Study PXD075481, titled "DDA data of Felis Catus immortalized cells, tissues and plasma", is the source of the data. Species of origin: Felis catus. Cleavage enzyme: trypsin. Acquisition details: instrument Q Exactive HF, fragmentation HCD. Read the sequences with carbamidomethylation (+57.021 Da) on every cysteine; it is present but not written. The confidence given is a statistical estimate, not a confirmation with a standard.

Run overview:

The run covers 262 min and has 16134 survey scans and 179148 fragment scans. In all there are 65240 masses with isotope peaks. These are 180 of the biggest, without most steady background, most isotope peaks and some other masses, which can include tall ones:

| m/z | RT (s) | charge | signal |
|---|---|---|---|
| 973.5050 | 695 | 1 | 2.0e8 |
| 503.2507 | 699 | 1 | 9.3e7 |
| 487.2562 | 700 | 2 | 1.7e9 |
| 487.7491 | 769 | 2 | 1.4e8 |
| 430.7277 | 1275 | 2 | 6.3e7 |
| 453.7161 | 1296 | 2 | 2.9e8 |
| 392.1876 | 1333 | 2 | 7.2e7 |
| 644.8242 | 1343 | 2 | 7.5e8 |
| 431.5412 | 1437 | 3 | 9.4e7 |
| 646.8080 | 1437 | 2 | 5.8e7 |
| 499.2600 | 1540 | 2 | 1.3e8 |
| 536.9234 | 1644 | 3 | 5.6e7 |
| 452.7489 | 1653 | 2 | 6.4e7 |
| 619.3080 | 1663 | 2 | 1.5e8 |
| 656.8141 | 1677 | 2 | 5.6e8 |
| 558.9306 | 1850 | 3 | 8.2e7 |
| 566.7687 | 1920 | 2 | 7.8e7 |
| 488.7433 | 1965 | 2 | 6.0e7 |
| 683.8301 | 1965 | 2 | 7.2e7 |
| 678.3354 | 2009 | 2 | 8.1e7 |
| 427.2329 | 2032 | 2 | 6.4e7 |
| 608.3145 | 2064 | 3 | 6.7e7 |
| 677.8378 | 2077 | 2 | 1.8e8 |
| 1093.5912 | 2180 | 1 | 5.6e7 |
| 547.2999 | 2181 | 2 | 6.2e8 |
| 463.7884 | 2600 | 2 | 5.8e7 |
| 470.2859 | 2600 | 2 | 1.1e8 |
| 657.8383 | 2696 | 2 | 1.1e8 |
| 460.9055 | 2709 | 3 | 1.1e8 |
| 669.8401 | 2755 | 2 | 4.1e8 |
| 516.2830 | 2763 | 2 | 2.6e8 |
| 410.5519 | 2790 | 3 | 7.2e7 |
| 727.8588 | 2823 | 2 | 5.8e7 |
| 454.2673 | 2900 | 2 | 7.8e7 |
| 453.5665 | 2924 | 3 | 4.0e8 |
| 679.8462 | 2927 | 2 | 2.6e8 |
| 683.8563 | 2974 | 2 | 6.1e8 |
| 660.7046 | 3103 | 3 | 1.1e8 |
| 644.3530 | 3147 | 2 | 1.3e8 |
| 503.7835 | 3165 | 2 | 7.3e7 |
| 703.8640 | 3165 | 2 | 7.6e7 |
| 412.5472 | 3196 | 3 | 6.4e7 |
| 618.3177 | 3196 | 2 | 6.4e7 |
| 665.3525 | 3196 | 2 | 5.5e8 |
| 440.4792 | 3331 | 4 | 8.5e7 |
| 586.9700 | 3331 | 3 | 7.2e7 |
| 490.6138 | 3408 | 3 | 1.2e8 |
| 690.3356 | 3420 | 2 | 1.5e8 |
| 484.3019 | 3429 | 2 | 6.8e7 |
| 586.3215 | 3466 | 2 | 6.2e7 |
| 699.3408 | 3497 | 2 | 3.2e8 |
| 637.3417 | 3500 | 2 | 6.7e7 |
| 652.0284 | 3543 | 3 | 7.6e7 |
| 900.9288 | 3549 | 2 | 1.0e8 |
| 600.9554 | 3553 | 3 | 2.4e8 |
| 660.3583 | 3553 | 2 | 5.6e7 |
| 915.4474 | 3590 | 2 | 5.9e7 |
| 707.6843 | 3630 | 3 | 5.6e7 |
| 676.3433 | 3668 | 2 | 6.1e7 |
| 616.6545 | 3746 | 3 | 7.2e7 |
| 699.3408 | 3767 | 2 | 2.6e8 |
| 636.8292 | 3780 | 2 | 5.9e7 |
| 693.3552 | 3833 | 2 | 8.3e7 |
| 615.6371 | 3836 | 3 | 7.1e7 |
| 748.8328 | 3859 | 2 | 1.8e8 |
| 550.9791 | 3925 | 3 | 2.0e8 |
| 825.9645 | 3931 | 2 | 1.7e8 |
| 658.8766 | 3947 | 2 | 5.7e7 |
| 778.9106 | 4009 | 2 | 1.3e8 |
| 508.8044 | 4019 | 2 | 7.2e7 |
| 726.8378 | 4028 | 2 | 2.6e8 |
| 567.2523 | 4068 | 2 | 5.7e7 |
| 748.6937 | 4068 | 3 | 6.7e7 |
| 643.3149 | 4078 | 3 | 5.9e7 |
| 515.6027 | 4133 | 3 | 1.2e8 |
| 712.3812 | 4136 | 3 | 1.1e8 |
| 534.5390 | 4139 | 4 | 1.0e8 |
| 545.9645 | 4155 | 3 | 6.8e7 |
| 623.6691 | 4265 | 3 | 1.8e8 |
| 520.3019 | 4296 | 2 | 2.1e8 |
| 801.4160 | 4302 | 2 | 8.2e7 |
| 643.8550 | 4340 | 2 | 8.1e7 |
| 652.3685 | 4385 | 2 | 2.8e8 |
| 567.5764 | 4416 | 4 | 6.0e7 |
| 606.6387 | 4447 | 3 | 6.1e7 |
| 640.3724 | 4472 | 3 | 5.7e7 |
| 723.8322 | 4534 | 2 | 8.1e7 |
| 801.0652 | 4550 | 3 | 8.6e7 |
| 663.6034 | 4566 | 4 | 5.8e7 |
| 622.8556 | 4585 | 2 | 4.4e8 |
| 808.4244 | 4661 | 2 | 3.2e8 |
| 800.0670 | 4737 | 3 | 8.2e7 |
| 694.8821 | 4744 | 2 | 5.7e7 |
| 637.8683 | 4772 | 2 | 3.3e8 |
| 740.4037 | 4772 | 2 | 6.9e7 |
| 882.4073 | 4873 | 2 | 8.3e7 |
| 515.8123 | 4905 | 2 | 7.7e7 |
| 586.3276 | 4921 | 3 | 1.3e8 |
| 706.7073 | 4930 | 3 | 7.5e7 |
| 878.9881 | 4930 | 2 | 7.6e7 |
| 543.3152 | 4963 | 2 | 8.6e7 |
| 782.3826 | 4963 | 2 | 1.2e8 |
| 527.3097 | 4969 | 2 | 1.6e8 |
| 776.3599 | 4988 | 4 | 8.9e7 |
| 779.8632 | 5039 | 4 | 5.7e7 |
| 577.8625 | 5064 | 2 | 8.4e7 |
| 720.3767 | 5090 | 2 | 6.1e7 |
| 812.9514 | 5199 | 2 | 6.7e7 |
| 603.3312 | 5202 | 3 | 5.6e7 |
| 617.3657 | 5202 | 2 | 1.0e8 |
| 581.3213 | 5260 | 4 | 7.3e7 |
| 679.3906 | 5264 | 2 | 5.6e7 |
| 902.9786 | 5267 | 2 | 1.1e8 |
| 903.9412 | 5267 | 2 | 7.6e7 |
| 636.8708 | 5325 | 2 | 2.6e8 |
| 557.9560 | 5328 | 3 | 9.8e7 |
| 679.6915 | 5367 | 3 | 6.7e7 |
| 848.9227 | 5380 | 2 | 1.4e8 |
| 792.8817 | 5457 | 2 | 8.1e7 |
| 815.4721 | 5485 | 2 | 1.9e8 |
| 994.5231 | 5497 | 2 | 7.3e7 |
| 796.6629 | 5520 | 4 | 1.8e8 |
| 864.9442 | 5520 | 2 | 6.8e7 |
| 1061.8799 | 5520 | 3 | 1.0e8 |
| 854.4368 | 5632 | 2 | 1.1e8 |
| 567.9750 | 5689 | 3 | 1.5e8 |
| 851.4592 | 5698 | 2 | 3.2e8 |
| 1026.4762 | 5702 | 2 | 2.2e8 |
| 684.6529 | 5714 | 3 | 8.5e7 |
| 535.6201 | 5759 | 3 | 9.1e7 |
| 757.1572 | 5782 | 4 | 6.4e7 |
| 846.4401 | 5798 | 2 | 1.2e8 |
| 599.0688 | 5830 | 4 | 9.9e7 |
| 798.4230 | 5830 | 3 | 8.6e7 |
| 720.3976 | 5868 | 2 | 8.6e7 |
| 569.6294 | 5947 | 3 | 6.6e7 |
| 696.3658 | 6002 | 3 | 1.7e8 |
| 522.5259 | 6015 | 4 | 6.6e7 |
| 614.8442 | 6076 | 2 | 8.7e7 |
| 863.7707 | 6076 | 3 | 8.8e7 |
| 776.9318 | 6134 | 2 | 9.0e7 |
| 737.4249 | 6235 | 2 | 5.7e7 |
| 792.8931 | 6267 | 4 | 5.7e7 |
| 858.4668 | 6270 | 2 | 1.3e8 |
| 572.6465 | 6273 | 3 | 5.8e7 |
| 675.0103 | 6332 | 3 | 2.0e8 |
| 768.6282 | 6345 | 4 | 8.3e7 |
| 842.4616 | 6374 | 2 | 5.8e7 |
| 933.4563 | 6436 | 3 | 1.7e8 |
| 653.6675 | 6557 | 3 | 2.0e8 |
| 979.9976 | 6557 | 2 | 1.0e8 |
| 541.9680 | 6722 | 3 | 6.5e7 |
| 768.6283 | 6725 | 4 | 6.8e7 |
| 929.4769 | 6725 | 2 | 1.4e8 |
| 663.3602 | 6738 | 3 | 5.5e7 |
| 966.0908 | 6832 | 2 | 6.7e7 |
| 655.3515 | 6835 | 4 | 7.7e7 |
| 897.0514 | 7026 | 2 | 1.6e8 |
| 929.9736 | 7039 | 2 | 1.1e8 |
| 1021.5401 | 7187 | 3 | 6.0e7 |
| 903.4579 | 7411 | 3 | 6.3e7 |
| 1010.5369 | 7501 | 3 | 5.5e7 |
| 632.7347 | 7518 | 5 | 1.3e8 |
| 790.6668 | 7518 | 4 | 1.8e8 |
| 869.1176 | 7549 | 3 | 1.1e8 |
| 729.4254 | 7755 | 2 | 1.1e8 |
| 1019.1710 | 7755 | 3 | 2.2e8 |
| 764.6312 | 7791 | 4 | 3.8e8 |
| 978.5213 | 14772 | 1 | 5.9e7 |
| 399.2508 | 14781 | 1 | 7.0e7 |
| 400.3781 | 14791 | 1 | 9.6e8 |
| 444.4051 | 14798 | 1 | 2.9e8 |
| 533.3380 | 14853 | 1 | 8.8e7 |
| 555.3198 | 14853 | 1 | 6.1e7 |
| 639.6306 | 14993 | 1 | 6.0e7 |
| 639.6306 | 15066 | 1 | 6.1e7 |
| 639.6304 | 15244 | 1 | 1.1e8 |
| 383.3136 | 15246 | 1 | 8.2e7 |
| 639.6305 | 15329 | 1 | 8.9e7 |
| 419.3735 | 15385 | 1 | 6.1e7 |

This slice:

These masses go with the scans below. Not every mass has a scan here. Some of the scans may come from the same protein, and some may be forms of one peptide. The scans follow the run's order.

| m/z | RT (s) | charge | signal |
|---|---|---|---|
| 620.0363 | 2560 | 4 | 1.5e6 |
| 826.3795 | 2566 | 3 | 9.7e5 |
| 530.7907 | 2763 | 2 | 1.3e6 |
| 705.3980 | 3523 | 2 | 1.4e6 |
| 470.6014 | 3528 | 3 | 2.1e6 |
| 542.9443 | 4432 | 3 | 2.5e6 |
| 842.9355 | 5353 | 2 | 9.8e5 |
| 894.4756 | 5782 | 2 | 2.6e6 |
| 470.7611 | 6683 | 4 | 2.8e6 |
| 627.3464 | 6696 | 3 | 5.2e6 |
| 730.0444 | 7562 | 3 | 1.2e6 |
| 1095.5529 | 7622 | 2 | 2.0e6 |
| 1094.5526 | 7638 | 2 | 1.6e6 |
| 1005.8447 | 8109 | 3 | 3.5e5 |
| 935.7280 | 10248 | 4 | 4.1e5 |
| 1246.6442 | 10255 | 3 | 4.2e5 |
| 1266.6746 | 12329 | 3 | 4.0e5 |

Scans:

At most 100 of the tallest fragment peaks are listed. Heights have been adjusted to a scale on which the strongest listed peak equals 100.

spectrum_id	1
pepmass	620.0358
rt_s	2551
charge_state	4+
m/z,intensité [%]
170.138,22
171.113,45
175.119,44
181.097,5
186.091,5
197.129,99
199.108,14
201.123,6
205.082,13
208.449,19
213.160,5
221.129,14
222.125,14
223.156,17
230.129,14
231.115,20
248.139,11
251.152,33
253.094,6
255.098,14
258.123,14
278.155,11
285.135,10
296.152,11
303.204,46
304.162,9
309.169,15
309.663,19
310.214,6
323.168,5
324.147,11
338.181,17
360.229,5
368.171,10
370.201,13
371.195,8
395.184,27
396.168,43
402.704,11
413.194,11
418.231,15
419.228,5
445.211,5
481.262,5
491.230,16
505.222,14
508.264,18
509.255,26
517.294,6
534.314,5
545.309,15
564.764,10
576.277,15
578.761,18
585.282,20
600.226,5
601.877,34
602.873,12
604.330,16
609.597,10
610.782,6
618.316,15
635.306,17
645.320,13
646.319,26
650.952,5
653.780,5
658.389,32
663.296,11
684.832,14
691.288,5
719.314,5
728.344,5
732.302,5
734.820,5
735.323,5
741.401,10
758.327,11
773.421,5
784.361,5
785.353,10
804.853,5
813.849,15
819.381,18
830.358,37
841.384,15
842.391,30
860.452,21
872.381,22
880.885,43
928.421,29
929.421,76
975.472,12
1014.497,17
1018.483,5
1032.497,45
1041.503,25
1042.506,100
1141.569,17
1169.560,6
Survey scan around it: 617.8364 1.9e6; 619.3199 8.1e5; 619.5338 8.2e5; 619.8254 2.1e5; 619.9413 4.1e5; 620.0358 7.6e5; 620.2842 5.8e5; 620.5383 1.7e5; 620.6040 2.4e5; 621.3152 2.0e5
Putative peptide: QFHLHWGTSDDHGSEHSVDGVK with an M+2 precursor [99%]
From: Carbonic anhydrase (CA3, A0ABI7XYG0)
Assigned peaks: a2 248.139, b2-H2O 258.123, y3 303.204, b5-H2O++ 323.168, y7++ 371.195, b3-H2O 395.184, b3-NH3 396.168, b3 413.194, y4 418.231, b7-NH3++ 445.211, b4-H2O 508.264, b4-NH3 509.255, y5 517.294, y11++ 576.277, y6 604.330, b5-H2O 645.320, b5-NH3 646.319, b11-H2O++ 653.780, y14++ 734.820, y14++ isotope 735.323, y7 741.401, y15++ 785.353, y16-H2O++ 804.853, y16++ 813.849, y10 1014.497

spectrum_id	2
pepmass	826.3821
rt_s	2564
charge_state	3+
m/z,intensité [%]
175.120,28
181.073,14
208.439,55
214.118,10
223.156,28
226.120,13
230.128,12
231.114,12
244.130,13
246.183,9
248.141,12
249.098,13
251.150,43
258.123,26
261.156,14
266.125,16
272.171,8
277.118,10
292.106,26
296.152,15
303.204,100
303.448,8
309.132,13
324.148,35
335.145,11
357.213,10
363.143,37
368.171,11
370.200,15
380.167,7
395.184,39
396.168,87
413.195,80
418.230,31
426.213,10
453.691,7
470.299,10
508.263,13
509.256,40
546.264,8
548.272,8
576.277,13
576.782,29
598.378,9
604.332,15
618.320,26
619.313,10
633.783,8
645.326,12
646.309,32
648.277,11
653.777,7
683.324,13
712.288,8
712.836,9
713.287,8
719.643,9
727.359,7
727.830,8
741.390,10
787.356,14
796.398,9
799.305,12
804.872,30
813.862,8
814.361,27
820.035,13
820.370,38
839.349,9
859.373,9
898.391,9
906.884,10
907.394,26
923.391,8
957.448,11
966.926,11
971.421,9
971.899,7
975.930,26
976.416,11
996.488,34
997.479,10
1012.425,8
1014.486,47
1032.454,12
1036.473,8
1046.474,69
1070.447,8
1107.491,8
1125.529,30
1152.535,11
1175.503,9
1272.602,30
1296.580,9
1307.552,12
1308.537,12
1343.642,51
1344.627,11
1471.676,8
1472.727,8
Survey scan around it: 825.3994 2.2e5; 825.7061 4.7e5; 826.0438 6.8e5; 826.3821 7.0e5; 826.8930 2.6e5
Putative peptide: QFHLHWGTSDDHGSEHSVDGVK with an M+2 precursor [99%]
From: Carbonic anhydrase (CA3, A0ABI7XYG0)
Assigned peaks: y2 246.183, a2 248.141, b2-H2O 258.123, y3 303.204, b3-H2O 395.184, b3-NH3 396.168, b3 413.195, y4 418.230, b4-H2O 508.263, b4-NH3 509.256, y11++ 576.277, y11++ isotope 576.782, y6 604.332, b5-H2O 645.326, b5-NH3 646.309, y7 741.390, y16++ 813.862, y16++ isotope 814.361, prec-NH3+++ 820.035, prec-NH3+++ isotope 820.370, y10 1014.486, b11-NH3 1307.552

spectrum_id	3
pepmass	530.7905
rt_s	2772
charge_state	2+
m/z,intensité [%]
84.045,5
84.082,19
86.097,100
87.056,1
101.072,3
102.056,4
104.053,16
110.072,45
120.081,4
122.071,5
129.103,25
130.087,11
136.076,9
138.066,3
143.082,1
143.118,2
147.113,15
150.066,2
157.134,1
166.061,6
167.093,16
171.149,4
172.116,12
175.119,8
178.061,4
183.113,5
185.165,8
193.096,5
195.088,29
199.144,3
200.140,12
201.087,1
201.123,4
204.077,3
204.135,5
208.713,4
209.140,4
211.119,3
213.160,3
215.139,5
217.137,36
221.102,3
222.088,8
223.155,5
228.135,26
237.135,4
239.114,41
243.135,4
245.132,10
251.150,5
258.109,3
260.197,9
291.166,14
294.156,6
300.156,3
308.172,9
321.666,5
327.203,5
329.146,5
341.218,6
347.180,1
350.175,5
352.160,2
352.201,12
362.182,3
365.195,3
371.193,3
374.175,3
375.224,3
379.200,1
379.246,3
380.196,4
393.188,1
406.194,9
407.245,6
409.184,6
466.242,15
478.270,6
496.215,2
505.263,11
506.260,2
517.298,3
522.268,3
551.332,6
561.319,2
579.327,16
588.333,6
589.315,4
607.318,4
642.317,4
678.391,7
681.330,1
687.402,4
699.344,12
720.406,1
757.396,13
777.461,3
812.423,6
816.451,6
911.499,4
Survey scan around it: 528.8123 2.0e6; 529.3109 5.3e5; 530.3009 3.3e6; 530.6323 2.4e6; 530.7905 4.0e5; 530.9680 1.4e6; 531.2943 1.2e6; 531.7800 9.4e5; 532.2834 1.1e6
Putative peptide: MLEVAAADIK [99%]
From: Cytosolic non-specific dipeptidase (CNDP2, A0ABI7X4T6)
Assigned peaks: E-H2O immonium 84.045, K-NH3 immonium 84.082, L/I immonium 86.097, E immonium 102.056, M immonium 104.053, y1-H2O 129.103, y1-NH3 130.087, y1 147.113, a2 217.137, b2 245.132, int AAD 258.109, y2 260.197, int EVA 300.156, int AAAD 329.146, int EVAA 371.193, b3 374.175, y3 375.224, y5 517.298, y6 588.333, y7 687.402, y8 816.451

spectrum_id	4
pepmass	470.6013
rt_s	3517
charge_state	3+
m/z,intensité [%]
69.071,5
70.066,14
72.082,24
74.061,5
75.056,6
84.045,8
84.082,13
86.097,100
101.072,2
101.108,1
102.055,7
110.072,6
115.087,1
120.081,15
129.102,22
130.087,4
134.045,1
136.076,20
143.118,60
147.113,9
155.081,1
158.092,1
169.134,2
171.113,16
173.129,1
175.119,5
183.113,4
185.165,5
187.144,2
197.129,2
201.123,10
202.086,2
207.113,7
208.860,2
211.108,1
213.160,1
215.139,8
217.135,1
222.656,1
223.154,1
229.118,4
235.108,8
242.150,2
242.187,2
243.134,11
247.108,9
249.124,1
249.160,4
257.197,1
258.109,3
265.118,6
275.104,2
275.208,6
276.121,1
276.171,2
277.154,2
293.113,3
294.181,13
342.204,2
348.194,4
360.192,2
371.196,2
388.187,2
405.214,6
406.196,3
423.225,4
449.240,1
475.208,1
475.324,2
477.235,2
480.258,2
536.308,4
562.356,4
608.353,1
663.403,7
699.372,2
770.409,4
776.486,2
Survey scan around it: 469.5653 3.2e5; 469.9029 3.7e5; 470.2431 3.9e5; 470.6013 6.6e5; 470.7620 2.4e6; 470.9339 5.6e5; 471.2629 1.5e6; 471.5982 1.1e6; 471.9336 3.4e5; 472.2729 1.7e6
Putative peptide: EYIEVITSSIKK [99%]
From: BRICK1 subunit of SCAR/WAVE actin nucleating complex (BRK1, A0ABI7WZC4)
Assigned peaks: V immonium 72.082, y1++ 74.061, E-H2O immonium 84.045, K-NH3 immonium 84.082, L/I immonium 86.097, K immonium 101.108, a1 102.055, y1-H2O 129.102, y1-NH3 130.087, Y immonium 136.076, y1 147.113, y2-H2O 257.197, int TSS-H2O 258.109, a2 265.118, b2-H2O 275.104, y2 275.208, int TSS 276.121, b2 293.113, int IEV 342.204, b3-H2O 388.187, b3 406.196, y4 475.324, y5 562.356, y6 663.403, y7 776.486
Probably co-isolated: GIAYIEFK (2+, m/z 470.76): b2 171.113, b3 242.150, y2 294.181, b4 405.214, y3 423.225, y4 536.308, y5 699.372, y6 770.409

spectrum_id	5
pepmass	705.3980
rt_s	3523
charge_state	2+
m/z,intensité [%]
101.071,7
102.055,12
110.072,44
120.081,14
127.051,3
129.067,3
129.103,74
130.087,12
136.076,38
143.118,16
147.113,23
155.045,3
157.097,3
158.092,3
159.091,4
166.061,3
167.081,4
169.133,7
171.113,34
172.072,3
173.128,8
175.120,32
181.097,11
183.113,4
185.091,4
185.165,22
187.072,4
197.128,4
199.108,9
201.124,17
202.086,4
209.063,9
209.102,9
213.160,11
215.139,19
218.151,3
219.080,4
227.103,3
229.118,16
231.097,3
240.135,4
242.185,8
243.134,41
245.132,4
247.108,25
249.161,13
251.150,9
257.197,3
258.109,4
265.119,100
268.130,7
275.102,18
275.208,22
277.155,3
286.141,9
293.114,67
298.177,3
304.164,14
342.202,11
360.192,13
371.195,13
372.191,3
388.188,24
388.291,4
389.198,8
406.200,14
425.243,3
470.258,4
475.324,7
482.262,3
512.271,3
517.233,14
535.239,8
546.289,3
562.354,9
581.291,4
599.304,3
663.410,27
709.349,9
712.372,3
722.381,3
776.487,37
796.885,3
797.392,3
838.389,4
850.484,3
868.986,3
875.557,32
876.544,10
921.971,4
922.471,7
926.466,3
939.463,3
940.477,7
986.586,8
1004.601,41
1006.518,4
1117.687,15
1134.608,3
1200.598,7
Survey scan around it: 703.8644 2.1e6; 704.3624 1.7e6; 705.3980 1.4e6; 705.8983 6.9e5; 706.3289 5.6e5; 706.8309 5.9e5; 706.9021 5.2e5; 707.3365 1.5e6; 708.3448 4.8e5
The same neutral mass as scan 4, in a different charge state and at about the same time. Recurring here: that scan's b2, b3, y1, y2, y4, y5, y6 and y7.
Putative peptide: EYIEVITSSIKK [99%]
From: BRICK1 subunit of SCAR/WAVE actin nucleating complex (BRK1, A0ABI7WZC4)
Assigned peaks: a1 102.055, y1-H2O 129.103, y1-NH3 130.087, Y immonium 136.076, y1 147.113, int SI-CO 173.128, int SI-H2O 183.113, int VI-CO 185.165, int IT-H2O 197.128, int SI 201.124, int VI 213.160, int IT 215.139, int EV 229.118, int IK 242.185, int IE 243.134, int YI-CO 249.161, y2-H2O 257.197, a2 265.119, b2-H2O 275.102, y2 275.208, int YI 277.155, b2 293.114, int IEV 342.202, b3-H2O 388.188, y3 388.291, b3 406.200, y4 475.324, b4-H2O 517.233, b4 535.239, y5 562.354, y6 663.410, y7 776.487, y8 875.557, y9-H2O 986.586, y9 1004.601, y10 1117.687

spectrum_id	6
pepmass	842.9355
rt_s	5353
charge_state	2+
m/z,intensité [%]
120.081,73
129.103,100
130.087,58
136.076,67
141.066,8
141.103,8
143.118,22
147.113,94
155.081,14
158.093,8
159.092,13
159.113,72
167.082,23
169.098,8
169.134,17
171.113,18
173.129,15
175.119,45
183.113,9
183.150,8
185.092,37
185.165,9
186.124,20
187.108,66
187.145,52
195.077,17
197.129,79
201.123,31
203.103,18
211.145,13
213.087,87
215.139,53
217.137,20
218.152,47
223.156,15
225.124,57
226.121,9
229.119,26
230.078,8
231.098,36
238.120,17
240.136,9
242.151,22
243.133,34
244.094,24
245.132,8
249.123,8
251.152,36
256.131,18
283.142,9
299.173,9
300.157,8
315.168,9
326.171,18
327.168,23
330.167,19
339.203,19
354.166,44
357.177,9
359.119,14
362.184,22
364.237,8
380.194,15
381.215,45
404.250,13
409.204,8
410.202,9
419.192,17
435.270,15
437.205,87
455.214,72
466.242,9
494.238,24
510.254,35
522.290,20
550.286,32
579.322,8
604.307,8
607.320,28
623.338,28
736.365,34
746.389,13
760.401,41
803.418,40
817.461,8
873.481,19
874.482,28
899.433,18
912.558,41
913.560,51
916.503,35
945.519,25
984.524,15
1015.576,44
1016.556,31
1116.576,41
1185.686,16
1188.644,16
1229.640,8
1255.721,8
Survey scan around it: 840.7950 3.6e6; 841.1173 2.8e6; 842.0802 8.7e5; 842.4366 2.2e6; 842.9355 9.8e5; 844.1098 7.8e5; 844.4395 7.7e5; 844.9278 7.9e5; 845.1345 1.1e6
Putative peptide: AVPSAATAAAGPVADLFR [90%]
From: RALBP1 associated Eps domain containing 2 (REPS2, A0ABI7W2C3)
Assigned peaks: F immonium 120.081, a2 143.118, y1-NH3 158.093, b2 171.113, y1 175.119, y3 435.270, y5-NH3 604.307, y7 817.461, y8 874.482, y9 945.519, y10 1016.556, y12 1188.644

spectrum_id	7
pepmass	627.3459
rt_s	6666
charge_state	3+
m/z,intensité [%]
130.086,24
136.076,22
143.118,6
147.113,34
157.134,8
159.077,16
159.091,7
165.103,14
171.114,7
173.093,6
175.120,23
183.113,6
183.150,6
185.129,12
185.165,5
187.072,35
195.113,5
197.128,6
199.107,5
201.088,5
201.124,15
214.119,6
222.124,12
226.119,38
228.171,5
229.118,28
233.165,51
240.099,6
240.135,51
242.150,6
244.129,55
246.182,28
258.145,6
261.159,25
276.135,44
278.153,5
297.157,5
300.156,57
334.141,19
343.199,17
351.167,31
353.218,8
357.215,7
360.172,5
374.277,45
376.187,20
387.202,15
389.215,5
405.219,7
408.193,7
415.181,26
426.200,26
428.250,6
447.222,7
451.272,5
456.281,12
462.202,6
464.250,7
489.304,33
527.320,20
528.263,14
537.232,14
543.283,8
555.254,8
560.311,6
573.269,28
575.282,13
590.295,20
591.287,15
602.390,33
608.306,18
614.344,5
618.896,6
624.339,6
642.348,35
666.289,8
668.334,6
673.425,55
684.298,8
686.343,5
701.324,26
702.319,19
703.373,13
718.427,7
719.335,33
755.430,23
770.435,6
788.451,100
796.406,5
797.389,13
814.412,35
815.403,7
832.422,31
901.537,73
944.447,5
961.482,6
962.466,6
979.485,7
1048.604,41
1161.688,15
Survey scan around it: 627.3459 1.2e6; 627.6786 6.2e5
Putative peptide: EKGEFQLFLDALDKVK [99%]
From: Carbonic anhydrase (CA3, A0ABI7XYG0)
Assigned peaks: y1-NH3 130.086, y1 147.113, int AL-CO 157.134, int GE-CO 159.077, int AL 185.129, int GE 187.072, int LD-CO 201.124, y2-H2O 228.171, int LD 229.118, int LF-CO 233.165, b2-H2O 240.135, int QL 242.150, int DK 244.129, y2 246.182, b2 258.145, int LF 261.159, int FQ 276.135, b3-H2O 297.157, int LDA 300.156, int GEF 334.141, int DKV 343.199, b6-H2O++ 351.167, int LDK 357.215, b6++ 360.172, y3 374.277, int FLD 376.187, int DALD 415.181, b4-H2O 426.200, int ALDK 428.250, int FLDA 447.222, y8++ 451.272, int LDKV 456.281, int GEFQ 462.202, y4 489.304, b5-H2O 573.269, y5 602.390, y6 673.425, b6-H2O 701.324, b6 719.335, y7-H2O 770.435, y7 788.451, b7-H2O 814.412, b7 832.422, y8 901.537, b8-H2O 961.482, b8-NH3 962.466, b8 979.485, y9 1048.604, y10 1161.688

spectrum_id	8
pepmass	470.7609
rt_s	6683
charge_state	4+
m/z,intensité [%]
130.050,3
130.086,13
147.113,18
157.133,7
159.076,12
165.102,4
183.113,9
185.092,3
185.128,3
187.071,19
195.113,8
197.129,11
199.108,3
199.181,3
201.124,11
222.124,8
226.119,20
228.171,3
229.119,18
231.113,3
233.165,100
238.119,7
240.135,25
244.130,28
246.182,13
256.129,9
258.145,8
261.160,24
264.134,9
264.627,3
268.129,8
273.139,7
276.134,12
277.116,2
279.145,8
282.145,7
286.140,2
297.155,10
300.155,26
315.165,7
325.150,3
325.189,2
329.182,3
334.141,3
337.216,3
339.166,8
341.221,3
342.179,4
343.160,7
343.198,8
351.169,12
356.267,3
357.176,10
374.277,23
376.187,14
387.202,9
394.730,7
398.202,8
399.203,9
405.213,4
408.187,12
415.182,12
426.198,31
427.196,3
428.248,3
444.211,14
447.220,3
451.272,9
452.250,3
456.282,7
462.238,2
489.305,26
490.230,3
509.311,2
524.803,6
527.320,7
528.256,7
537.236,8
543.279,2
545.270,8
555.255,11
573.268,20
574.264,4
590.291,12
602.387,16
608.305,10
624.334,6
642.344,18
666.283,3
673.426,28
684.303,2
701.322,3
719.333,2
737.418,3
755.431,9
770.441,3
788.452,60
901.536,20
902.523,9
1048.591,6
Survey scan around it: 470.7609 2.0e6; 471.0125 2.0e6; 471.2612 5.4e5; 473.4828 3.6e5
Same neutral mass as scan 7, at another charge and at about the same time. Recurring here: scan 7's y2, y3, y4, y5, y6, y7, y8 and y8++.
Putative peptide: EKGEFQLFLDALDKVK [99%]
From: Carbonic anhydrase (CA3, A0ABI7XYG0)
Assigned peaks: y1-NH3 130.086, y1 147.113, y2-H2O 228.171, b2-H2O 240.135, y2 246.182, b2 258.145, b3-H2O 297.155, int LDA 300.155, b3 315.165, int GEF 334.141, y6++ 337.216, int DKV 343.198, b6-H2O++ 351.169, y3-H2O 356.267, y3 374.277, int FLD 376.187, y7++ 394.730, int DALD 415.182, b4-H2O 426.198, int ALDK 428.248, b4 444.211, y8++ 451.272, int LDKV 456.282, int KGEF 462.238, y4 489.305, y9++ 524.803, b5-H2O 573.268, y5 602.387, y6 673.426, b6-H2O 701.322, b6 719.333, y7-H2O 770.441, y7 788.452, y8 901.536

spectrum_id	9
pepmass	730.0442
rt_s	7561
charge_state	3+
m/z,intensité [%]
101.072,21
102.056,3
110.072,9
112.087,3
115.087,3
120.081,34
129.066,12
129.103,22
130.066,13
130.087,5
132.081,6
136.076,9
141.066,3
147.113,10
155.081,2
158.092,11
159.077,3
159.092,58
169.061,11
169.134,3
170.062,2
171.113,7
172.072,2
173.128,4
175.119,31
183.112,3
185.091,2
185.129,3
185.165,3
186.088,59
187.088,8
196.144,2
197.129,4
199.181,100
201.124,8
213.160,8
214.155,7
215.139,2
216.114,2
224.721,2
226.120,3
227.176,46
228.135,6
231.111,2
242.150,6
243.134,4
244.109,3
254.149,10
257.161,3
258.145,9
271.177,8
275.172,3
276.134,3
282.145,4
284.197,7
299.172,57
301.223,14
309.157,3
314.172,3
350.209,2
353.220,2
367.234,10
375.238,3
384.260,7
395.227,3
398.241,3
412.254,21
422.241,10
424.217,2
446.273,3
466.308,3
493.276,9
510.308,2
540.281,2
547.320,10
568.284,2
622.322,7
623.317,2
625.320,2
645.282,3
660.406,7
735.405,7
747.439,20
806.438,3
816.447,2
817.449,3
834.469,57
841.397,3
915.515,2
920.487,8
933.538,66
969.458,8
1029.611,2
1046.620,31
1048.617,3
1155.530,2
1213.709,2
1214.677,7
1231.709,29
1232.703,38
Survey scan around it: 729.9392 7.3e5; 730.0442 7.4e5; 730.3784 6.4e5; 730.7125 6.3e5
Putative peptide: GATDDKGPVAGWLNALEAFQK [99%]
From: Cytosolic non-specific dipeptidase (CNDP2, A0ABI7X4T6)
Assigned peaks: a2 101.072, E immonium 102.056, F immonium 120.081, b2 129.066, y1-H2O 129.103, y1-NH3 130.087, y1 147.113, W immonium 159.092, y2-H2O 257.161, y2-NH3 258.145, y2 275.172, y3 422.241, y4 493.276, y5 622.322, b7 645.282, y6 735.405, y7 806.438, b9 841.397, y8 920.487, b11 969.458, b12 1155.530
Probably co-isolated: LIGQIVSSITASLR (2+, m/z 729.44): y1 175.119, b2 227.176, b3 284.197, y3 375.238, b4 412.254, y4 446.273, y5 547.320, y6 660.406, y7 747.439, y8 834.469, y9 933.538, y10 1046.620, y12 1231.709

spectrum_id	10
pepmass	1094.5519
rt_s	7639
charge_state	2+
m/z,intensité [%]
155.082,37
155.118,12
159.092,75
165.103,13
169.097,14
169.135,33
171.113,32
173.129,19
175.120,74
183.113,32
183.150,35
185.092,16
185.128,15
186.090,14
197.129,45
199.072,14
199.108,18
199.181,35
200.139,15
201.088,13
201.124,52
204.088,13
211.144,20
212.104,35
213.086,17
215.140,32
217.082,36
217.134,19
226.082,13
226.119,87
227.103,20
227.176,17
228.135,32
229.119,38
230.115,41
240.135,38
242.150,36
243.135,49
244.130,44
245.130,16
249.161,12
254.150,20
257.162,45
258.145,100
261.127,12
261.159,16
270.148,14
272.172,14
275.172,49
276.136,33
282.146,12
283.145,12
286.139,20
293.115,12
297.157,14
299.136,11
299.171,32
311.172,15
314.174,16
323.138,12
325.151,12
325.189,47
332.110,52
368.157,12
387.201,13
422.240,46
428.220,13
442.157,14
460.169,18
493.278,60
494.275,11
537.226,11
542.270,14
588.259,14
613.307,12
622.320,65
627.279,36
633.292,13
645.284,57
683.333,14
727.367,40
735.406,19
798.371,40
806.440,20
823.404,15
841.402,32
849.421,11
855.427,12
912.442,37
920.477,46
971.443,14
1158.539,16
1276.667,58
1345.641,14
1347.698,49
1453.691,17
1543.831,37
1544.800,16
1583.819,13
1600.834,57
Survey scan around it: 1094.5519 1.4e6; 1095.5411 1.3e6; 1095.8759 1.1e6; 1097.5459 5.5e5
Same neutral mass as scan 9, at another charge. The peaks in common include that scan's b9, y2, y3, y4, y5, y6, y7 and y8.
Putative peptide: GATDDKGPVAGWLNALEAFQK [99%]
From: Cytosolic non-specific dipeptidase (CNDP2, A0ABI7X4T6)
Assigned peaks: W immonium 159.092, b3-H2O 212.104, int VAG 228.135, b3 230.115, int GPV 254.150, y2-H2O 257.162, y2-NH3 258.145, y2 275.172, int LNA 299.171, int GPVA 325.189, int TDD 332.110, y3 422.240, b5-H2O 442.157, b5 460.169, y4 493.278, b6 588.259, y5 622.320, b7-H2O 627.279, b7 645.284, b14-NH3++ 683.333, b15++ 727.367, y6 735.406, y7 806.440, b9-H2O 823.404, b9 841.402, b10 912.442, y8 920.477, y11 1276.667, y12 1347.698, b15 1453.691, y14 1543.831, y15-NH3 1583.819, y15 1600.834

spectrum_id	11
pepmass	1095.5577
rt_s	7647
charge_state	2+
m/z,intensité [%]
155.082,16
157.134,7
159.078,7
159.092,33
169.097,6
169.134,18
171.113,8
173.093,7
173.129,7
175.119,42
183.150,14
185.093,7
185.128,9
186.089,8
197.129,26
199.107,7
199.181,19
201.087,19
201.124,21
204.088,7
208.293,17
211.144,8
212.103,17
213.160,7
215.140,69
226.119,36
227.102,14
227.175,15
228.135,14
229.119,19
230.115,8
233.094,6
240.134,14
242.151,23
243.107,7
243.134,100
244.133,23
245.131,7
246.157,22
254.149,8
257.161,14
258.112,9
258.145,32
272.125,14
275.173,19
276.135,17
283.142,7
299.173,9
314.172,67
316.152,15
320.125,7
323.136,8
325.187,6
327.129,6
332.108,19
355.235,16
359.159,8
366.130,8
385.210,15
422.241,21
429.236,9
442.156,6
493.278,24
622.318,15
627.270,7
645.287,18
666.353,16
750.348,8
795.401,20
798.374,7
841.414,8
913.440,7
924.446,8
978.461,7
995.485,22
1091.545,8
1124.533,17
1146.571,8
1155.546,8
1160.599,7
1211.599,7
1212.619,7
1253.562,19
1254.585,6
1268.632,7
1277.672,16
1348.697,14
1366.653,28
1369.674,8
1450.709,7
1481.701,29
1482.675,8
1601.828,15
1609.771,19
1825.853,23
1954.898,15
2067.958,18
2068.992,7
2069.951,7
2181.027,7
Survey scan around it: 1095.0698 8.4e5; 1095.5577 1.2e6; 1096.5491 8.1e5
Putative peptide: GATDDKGPVAGWLN[Deamidated]ALEAFQK with an M+1 precursor [90%]
From: Cytosolic non-specific dipeptidase (CNDP2, A0ABI7X4T6)
Assigned peaks: W immonium 159.092, b3-H2O 212.103, b3 230.115, y2-H2O 257.161, y2-NH3 258.145, y2 275.173, b4-H2O 327.129, y3 422.241, b5-H2O 442.156, y4 493.278, y5 622.318, b7-H2O 627.270, b7 645.287, b9 841.414, b12 1155.546, b13 1268.632, y12 1348.697, y15 1601.828

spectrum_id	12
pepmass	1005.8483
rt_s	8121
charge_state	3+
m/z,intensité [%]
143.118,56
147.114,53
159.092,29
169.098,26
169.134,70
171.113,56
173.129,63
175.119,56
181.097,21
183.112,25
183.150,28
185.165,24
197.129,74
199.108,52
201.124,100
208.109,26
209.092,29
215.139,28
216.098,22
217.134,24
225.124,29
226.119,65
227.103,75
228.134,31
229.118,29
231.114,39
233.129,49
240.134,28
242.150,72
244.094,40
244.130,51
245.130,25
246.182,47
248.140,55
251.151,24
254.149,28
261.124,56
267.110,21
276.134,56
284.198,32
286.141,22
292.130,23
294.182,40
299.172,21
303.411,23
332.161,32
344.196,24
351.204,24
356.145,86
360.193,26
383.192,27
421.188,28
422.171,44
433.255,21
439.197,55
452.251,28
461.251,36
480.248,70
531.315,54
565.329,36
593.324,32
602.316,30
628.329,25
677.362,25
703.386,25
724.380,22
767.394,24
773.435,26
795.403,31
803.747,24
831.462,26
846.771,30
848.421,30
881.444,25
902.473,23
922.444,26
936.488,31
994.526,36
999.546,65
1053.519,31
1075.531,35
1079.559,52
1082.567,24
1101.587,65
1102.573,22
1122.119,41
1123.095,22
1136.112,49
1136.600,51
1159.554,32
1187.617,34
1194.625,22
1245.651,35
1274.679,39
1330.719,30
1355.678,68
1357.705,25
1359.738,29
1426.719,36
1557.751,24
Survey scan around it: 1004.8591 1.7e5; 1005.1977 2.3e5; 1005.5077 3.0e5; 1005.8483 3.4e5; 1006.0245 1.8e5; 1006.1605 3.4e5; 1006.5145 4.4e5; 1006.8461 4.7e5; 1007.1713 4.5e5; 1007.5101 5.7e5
Putative peptide: QFYVSIQPPVGELMAPVFMSENEFKK [90%]
From: AP-3 complex subunit beta (AP3B2, A0ABI8A451)
Assigned peaks: y1 147.114, a2 248.140, b2 276.134, b3-H2O 421.188, b3-NH3 422.171, b3 439.197, b7-H2O 848.421, y7 881.444, y19++ 1075.531, y9 1159.554, y21-NH3++ 1187.617, y11 1355.678, y12 1426.719, y13 1557.751

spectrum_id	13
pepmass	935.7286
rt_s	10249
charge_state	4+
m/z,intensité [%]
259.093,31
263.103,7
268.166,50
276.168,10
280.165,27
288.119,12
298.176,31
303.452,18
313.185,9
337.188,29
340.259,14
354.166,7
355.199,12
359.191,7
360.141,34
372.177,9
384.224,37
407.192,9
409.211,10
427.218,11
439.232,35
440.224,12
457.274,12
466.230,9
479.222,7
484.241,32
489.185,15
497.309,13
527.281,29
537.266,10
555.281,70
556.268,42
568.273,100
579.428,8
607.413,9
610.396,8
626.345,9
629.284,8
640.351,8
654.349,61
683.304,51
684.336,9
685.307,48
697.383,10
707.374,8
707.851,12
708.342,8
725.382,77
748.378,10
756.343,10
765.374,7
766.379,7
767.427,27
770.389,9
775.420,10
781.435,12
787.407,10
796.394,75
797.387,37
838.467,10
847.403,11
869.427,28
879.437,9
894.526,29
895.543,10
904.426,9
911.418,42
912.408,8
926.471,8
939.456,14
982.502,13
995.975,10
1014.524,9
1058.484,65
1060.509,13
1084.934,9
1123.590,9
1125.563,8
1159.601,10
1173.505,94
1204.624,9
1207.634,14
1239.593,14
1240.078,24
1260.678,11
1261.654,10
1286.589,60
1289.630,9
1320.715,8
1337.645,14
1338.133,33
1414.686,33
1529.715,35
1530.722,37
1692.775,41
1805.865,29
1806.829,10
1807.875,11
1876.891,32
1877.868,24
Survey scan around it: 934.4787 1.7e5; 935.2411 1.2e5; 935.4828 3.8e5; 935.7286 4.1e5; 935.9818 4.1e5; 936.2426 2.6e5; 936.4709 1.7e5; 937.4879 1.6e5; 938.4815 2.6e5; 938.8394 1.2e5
Putative peptide: ILIPGISEAVAPVTEEELALYDKIDFDLDEYTR with an M+2 precursor [99%]
From: Cytosolic non-specific dipeptidase (CNDP2, A0ABI7X4T6)
Assigned peaks: int IPG 268.166, y2 276.168, int PVT-H2O 280.165, int SEA 288.119, int PVT 298.176, b3 340.259, int EEL-H2O 354.166, int PGIS 355.199, int TEE 360.141, int EEL 372.177, int YDK 407.192, int PVTE 427.218, y3 439.232, int PGISE 484.241, int TEEE 489.185, int PGISEA 555.281, y4 568.273, a6 579.428, b6 607.413, y5 683.304, int PVTEEE 685.307, y11++ 707.851, y12-H2O++ 756.343, y12++ 765.374, y6 796.394, b9 894.526, y7 911.418, y8 1058.484, y9 1173.505, y20++ 1239.593, y10 1286.589, y22++ 1337.645, y11 1414.686, y12 1529.715, y12 isotope 1530.722, y13 1692.775, y14 1805.865, y15 1876.891

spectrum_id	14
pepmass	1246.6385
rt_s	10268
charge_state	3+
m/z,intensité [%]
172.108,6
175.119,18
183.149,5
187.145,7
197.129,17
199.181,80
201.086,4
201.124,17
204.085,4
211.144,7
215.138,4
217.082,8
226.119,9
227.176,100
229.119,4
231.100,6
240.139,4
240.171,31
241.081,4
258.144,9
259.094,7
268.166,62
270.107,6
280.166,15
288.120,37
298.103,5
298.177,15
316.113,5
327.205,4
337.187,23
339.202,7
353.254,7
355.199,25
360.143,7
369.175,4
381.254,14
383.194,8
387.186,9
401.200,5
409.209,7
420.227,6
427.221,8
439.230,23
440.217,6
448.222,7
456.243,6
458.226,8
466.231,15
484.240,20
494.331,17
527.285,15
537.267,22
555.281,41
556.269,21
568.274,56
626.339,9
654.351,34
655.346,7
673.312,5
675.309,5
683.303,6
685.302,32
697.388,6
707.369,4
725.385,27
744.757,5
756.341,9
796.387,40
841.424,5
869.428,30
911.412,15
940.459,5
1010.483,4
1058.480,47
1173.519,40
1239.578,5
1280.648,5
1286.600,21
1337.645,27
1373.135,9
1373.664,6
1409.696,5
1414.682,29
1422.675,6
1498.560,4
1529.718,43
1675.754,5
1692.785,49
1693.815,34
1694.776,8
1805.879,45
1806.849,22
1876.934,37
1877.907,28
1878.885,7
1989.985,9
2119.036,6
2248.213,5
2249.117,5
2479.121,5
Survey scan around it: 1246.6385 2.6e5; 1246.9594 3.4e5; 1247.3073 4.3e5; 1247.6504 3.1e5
Putative peptide: ILIPGISEAVAPVTEEELALYDKIDFDLDEYTR [99%]
From: Cytosolic non-specific dipeptidase (CNDP2, A0ABI7X4T6)
Assigned peaks: y1 175.119, int IP-CO 183.149, int PV 197.129, a2 199.181, int EA 201.086, int IS 201.124, int IP 211.144, int SE 217.082, b2 227.176, int ID 229.119, int TE 231.100, int EE-H2O 241.081, int GIS 258.144, int EE 259.094, int IPG 268.166, int SEA-H2O 270.107, int PVT-H2O 280.166, int SEA 288.120, int PVT 298.177, int AVAP 339.202, int PGIS 355.199, int TEE 360.143, int GISE 387.186, int PVTE 427.221, y3 439.230, int PGISE 484.240, b5 494.331, int PGISEA 555.281, y4 568.274, y5 683.303, int PVTEEE 685.302, y12-H2O++ 756.341, y6 796.387, y7 911.412, y8 1058.480, y9 1173.519, y20++ 1239.578, y10 1286.600, y22++ 1337.645, y11 1414.682, y24++ 1422.675, y12 1529.718, y13-NH3 1675.754, y13 1692.785, y14 1805.879, y16 1989.985, y17 2119.036

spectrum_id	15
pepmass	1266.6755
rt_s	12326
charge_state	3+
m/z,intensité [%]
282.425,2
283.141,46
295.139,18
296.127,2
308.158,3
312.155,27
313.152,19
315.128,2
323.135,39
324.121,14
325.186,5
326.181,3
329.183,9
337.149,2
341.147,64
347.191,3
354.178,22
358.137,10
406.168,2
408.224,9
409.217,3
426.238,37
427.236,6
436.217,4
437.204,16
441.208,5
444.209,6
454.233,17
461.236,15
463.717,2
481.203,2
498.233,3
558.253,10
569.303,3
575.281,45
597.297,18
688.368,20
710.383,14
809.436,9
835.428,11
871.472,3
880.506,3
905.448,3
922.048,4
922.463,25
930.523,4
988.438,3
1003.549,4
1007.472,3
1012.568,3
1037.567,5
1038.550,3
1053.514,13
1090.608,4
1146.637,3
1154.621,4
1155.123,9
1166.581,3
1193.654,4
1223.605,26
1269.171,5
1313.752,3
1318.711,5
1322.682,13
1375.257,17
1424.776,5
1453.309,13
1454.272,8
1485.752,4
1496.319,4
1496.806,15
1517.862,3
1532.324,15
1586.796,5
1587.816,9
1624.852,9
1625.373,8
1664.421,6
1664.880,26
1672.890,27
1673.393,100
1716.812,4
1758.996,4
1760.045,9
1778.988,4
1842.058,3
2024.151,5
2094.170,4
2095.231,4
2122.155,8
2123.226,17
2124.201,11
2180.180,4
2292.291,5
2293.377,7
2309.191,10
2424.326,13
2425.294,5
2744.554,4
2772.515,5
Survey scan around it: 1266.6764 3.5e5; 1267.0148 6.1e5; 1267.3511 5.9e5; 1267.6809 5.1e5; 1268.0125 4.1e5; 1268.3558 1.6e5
Putative peptide: ENPLPGQASGVLVLDRPLLIETYVGLMSFINNEAK [90%]
From: Tumor protein p63 regulated 1 like (A0ABI8AM33)
Assigned peaks: int PGQ 283.141, a3 313.152, int NEA 315.128, b3-H2O 323.135, b3-NH3 324.121, int NPL 325.186, y3-H2O 329.183, b3 341.147, y3 347.191, int PGQA 354.178, int NNE 358.137, y7-H2O++ 409.217, a4 426.238, b4-H2O 436.217, b4-NH3 437.204, int PGQAS 441.208, y4-NH3 444.209, b4 454.233, y4 461.236, int PGQASG 498.233, y5-NH3 558.253, y5 575.281, y6 688.368, y7 835.428, y8-NH3 905.448, y8 922.463, y9 1053.514, y20++ 1154.621, y20++ isotope 1155.123, y10 1166.581, y11 1223.605, y12 1322.682, y13 1485.752, y27++ 1496.319, y14 1586.796, y31++ 1672.890, y31++ isotope 1673.393

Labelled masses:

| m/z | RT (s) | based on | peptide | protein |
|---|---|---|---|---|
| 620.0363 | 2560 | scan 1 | QFHLHWGTSDDHGSEHSVDGVK with an M+2 precursor | CA3 |
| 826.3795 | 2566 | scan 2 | QFHLHWGTSDDHGSEHSVDGVK with an M+2 precursor | CA3 |
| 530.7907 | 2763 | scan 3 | MLEVAAADIK | CNDP2 |
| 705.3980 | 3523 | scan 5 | EYIEVITSSIKK | BRK1 |
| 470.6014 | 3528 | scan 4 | EYIEVITSSIKK | BRK1 |
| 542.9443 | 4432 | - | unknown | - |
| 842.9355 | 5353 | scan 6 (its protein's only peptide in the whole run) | AVPSAATAAAGPVADLFR | REPS2 (rests on one peptide) |
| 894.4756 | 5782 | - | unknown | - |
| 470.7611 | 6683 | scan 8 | EKGEFQLFLDALDKVK | CA3 |
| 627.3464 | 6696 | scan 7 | EKGEFQLFLDALDKVK | CA3 |
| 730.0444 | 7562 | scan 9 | GATDDKGPVAGWLNALEAFQK | CNDP2 |
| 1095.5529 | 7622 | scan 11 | GATDDKGPVAGWLN[Deamidated]ALEAFQK with an M+1 precursor | CNDP2 |
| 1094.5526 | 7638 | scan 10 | GATDDKGPVAGWLNALEAFQK | CNDP2 |
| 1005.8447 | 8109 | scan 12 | QFYVSIQPPVGELMAPVFMSENEFKK | AP3B2 |
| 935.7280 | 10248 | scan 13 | ILIPGISEAVAPVTEEELALYDKIDFDLDEYTR with an M+2 precursor | CNDP2 |
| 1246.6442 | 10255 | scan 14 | ILIPGISEAVAPVTEEELALYDKIDFDLDEYTR | CNDP2 |
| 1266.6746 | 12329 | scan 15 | ENPLPGQASGVLVLDRPLLIETYVGLMSFINNEAK | Tumor protein p63 regulated 1 like (A0ABI8AM33) |

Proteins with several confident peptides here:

- Scans 1, 2, 7 and 8: 2 peptides of Carbonic anhydrase (CA3, A0ABI7XYG0). These scans cover residues 92-113 and 152-167 of its 260 residues.
- Scans 3, 9, 10, 11, 13 and 14: 3 peptides of Cytosolic non-specific dipeptidase (CNDP2, A0ABI7X4T6). These scans cover residues 44-53, 129-149 and 257-289 of its 475 residues.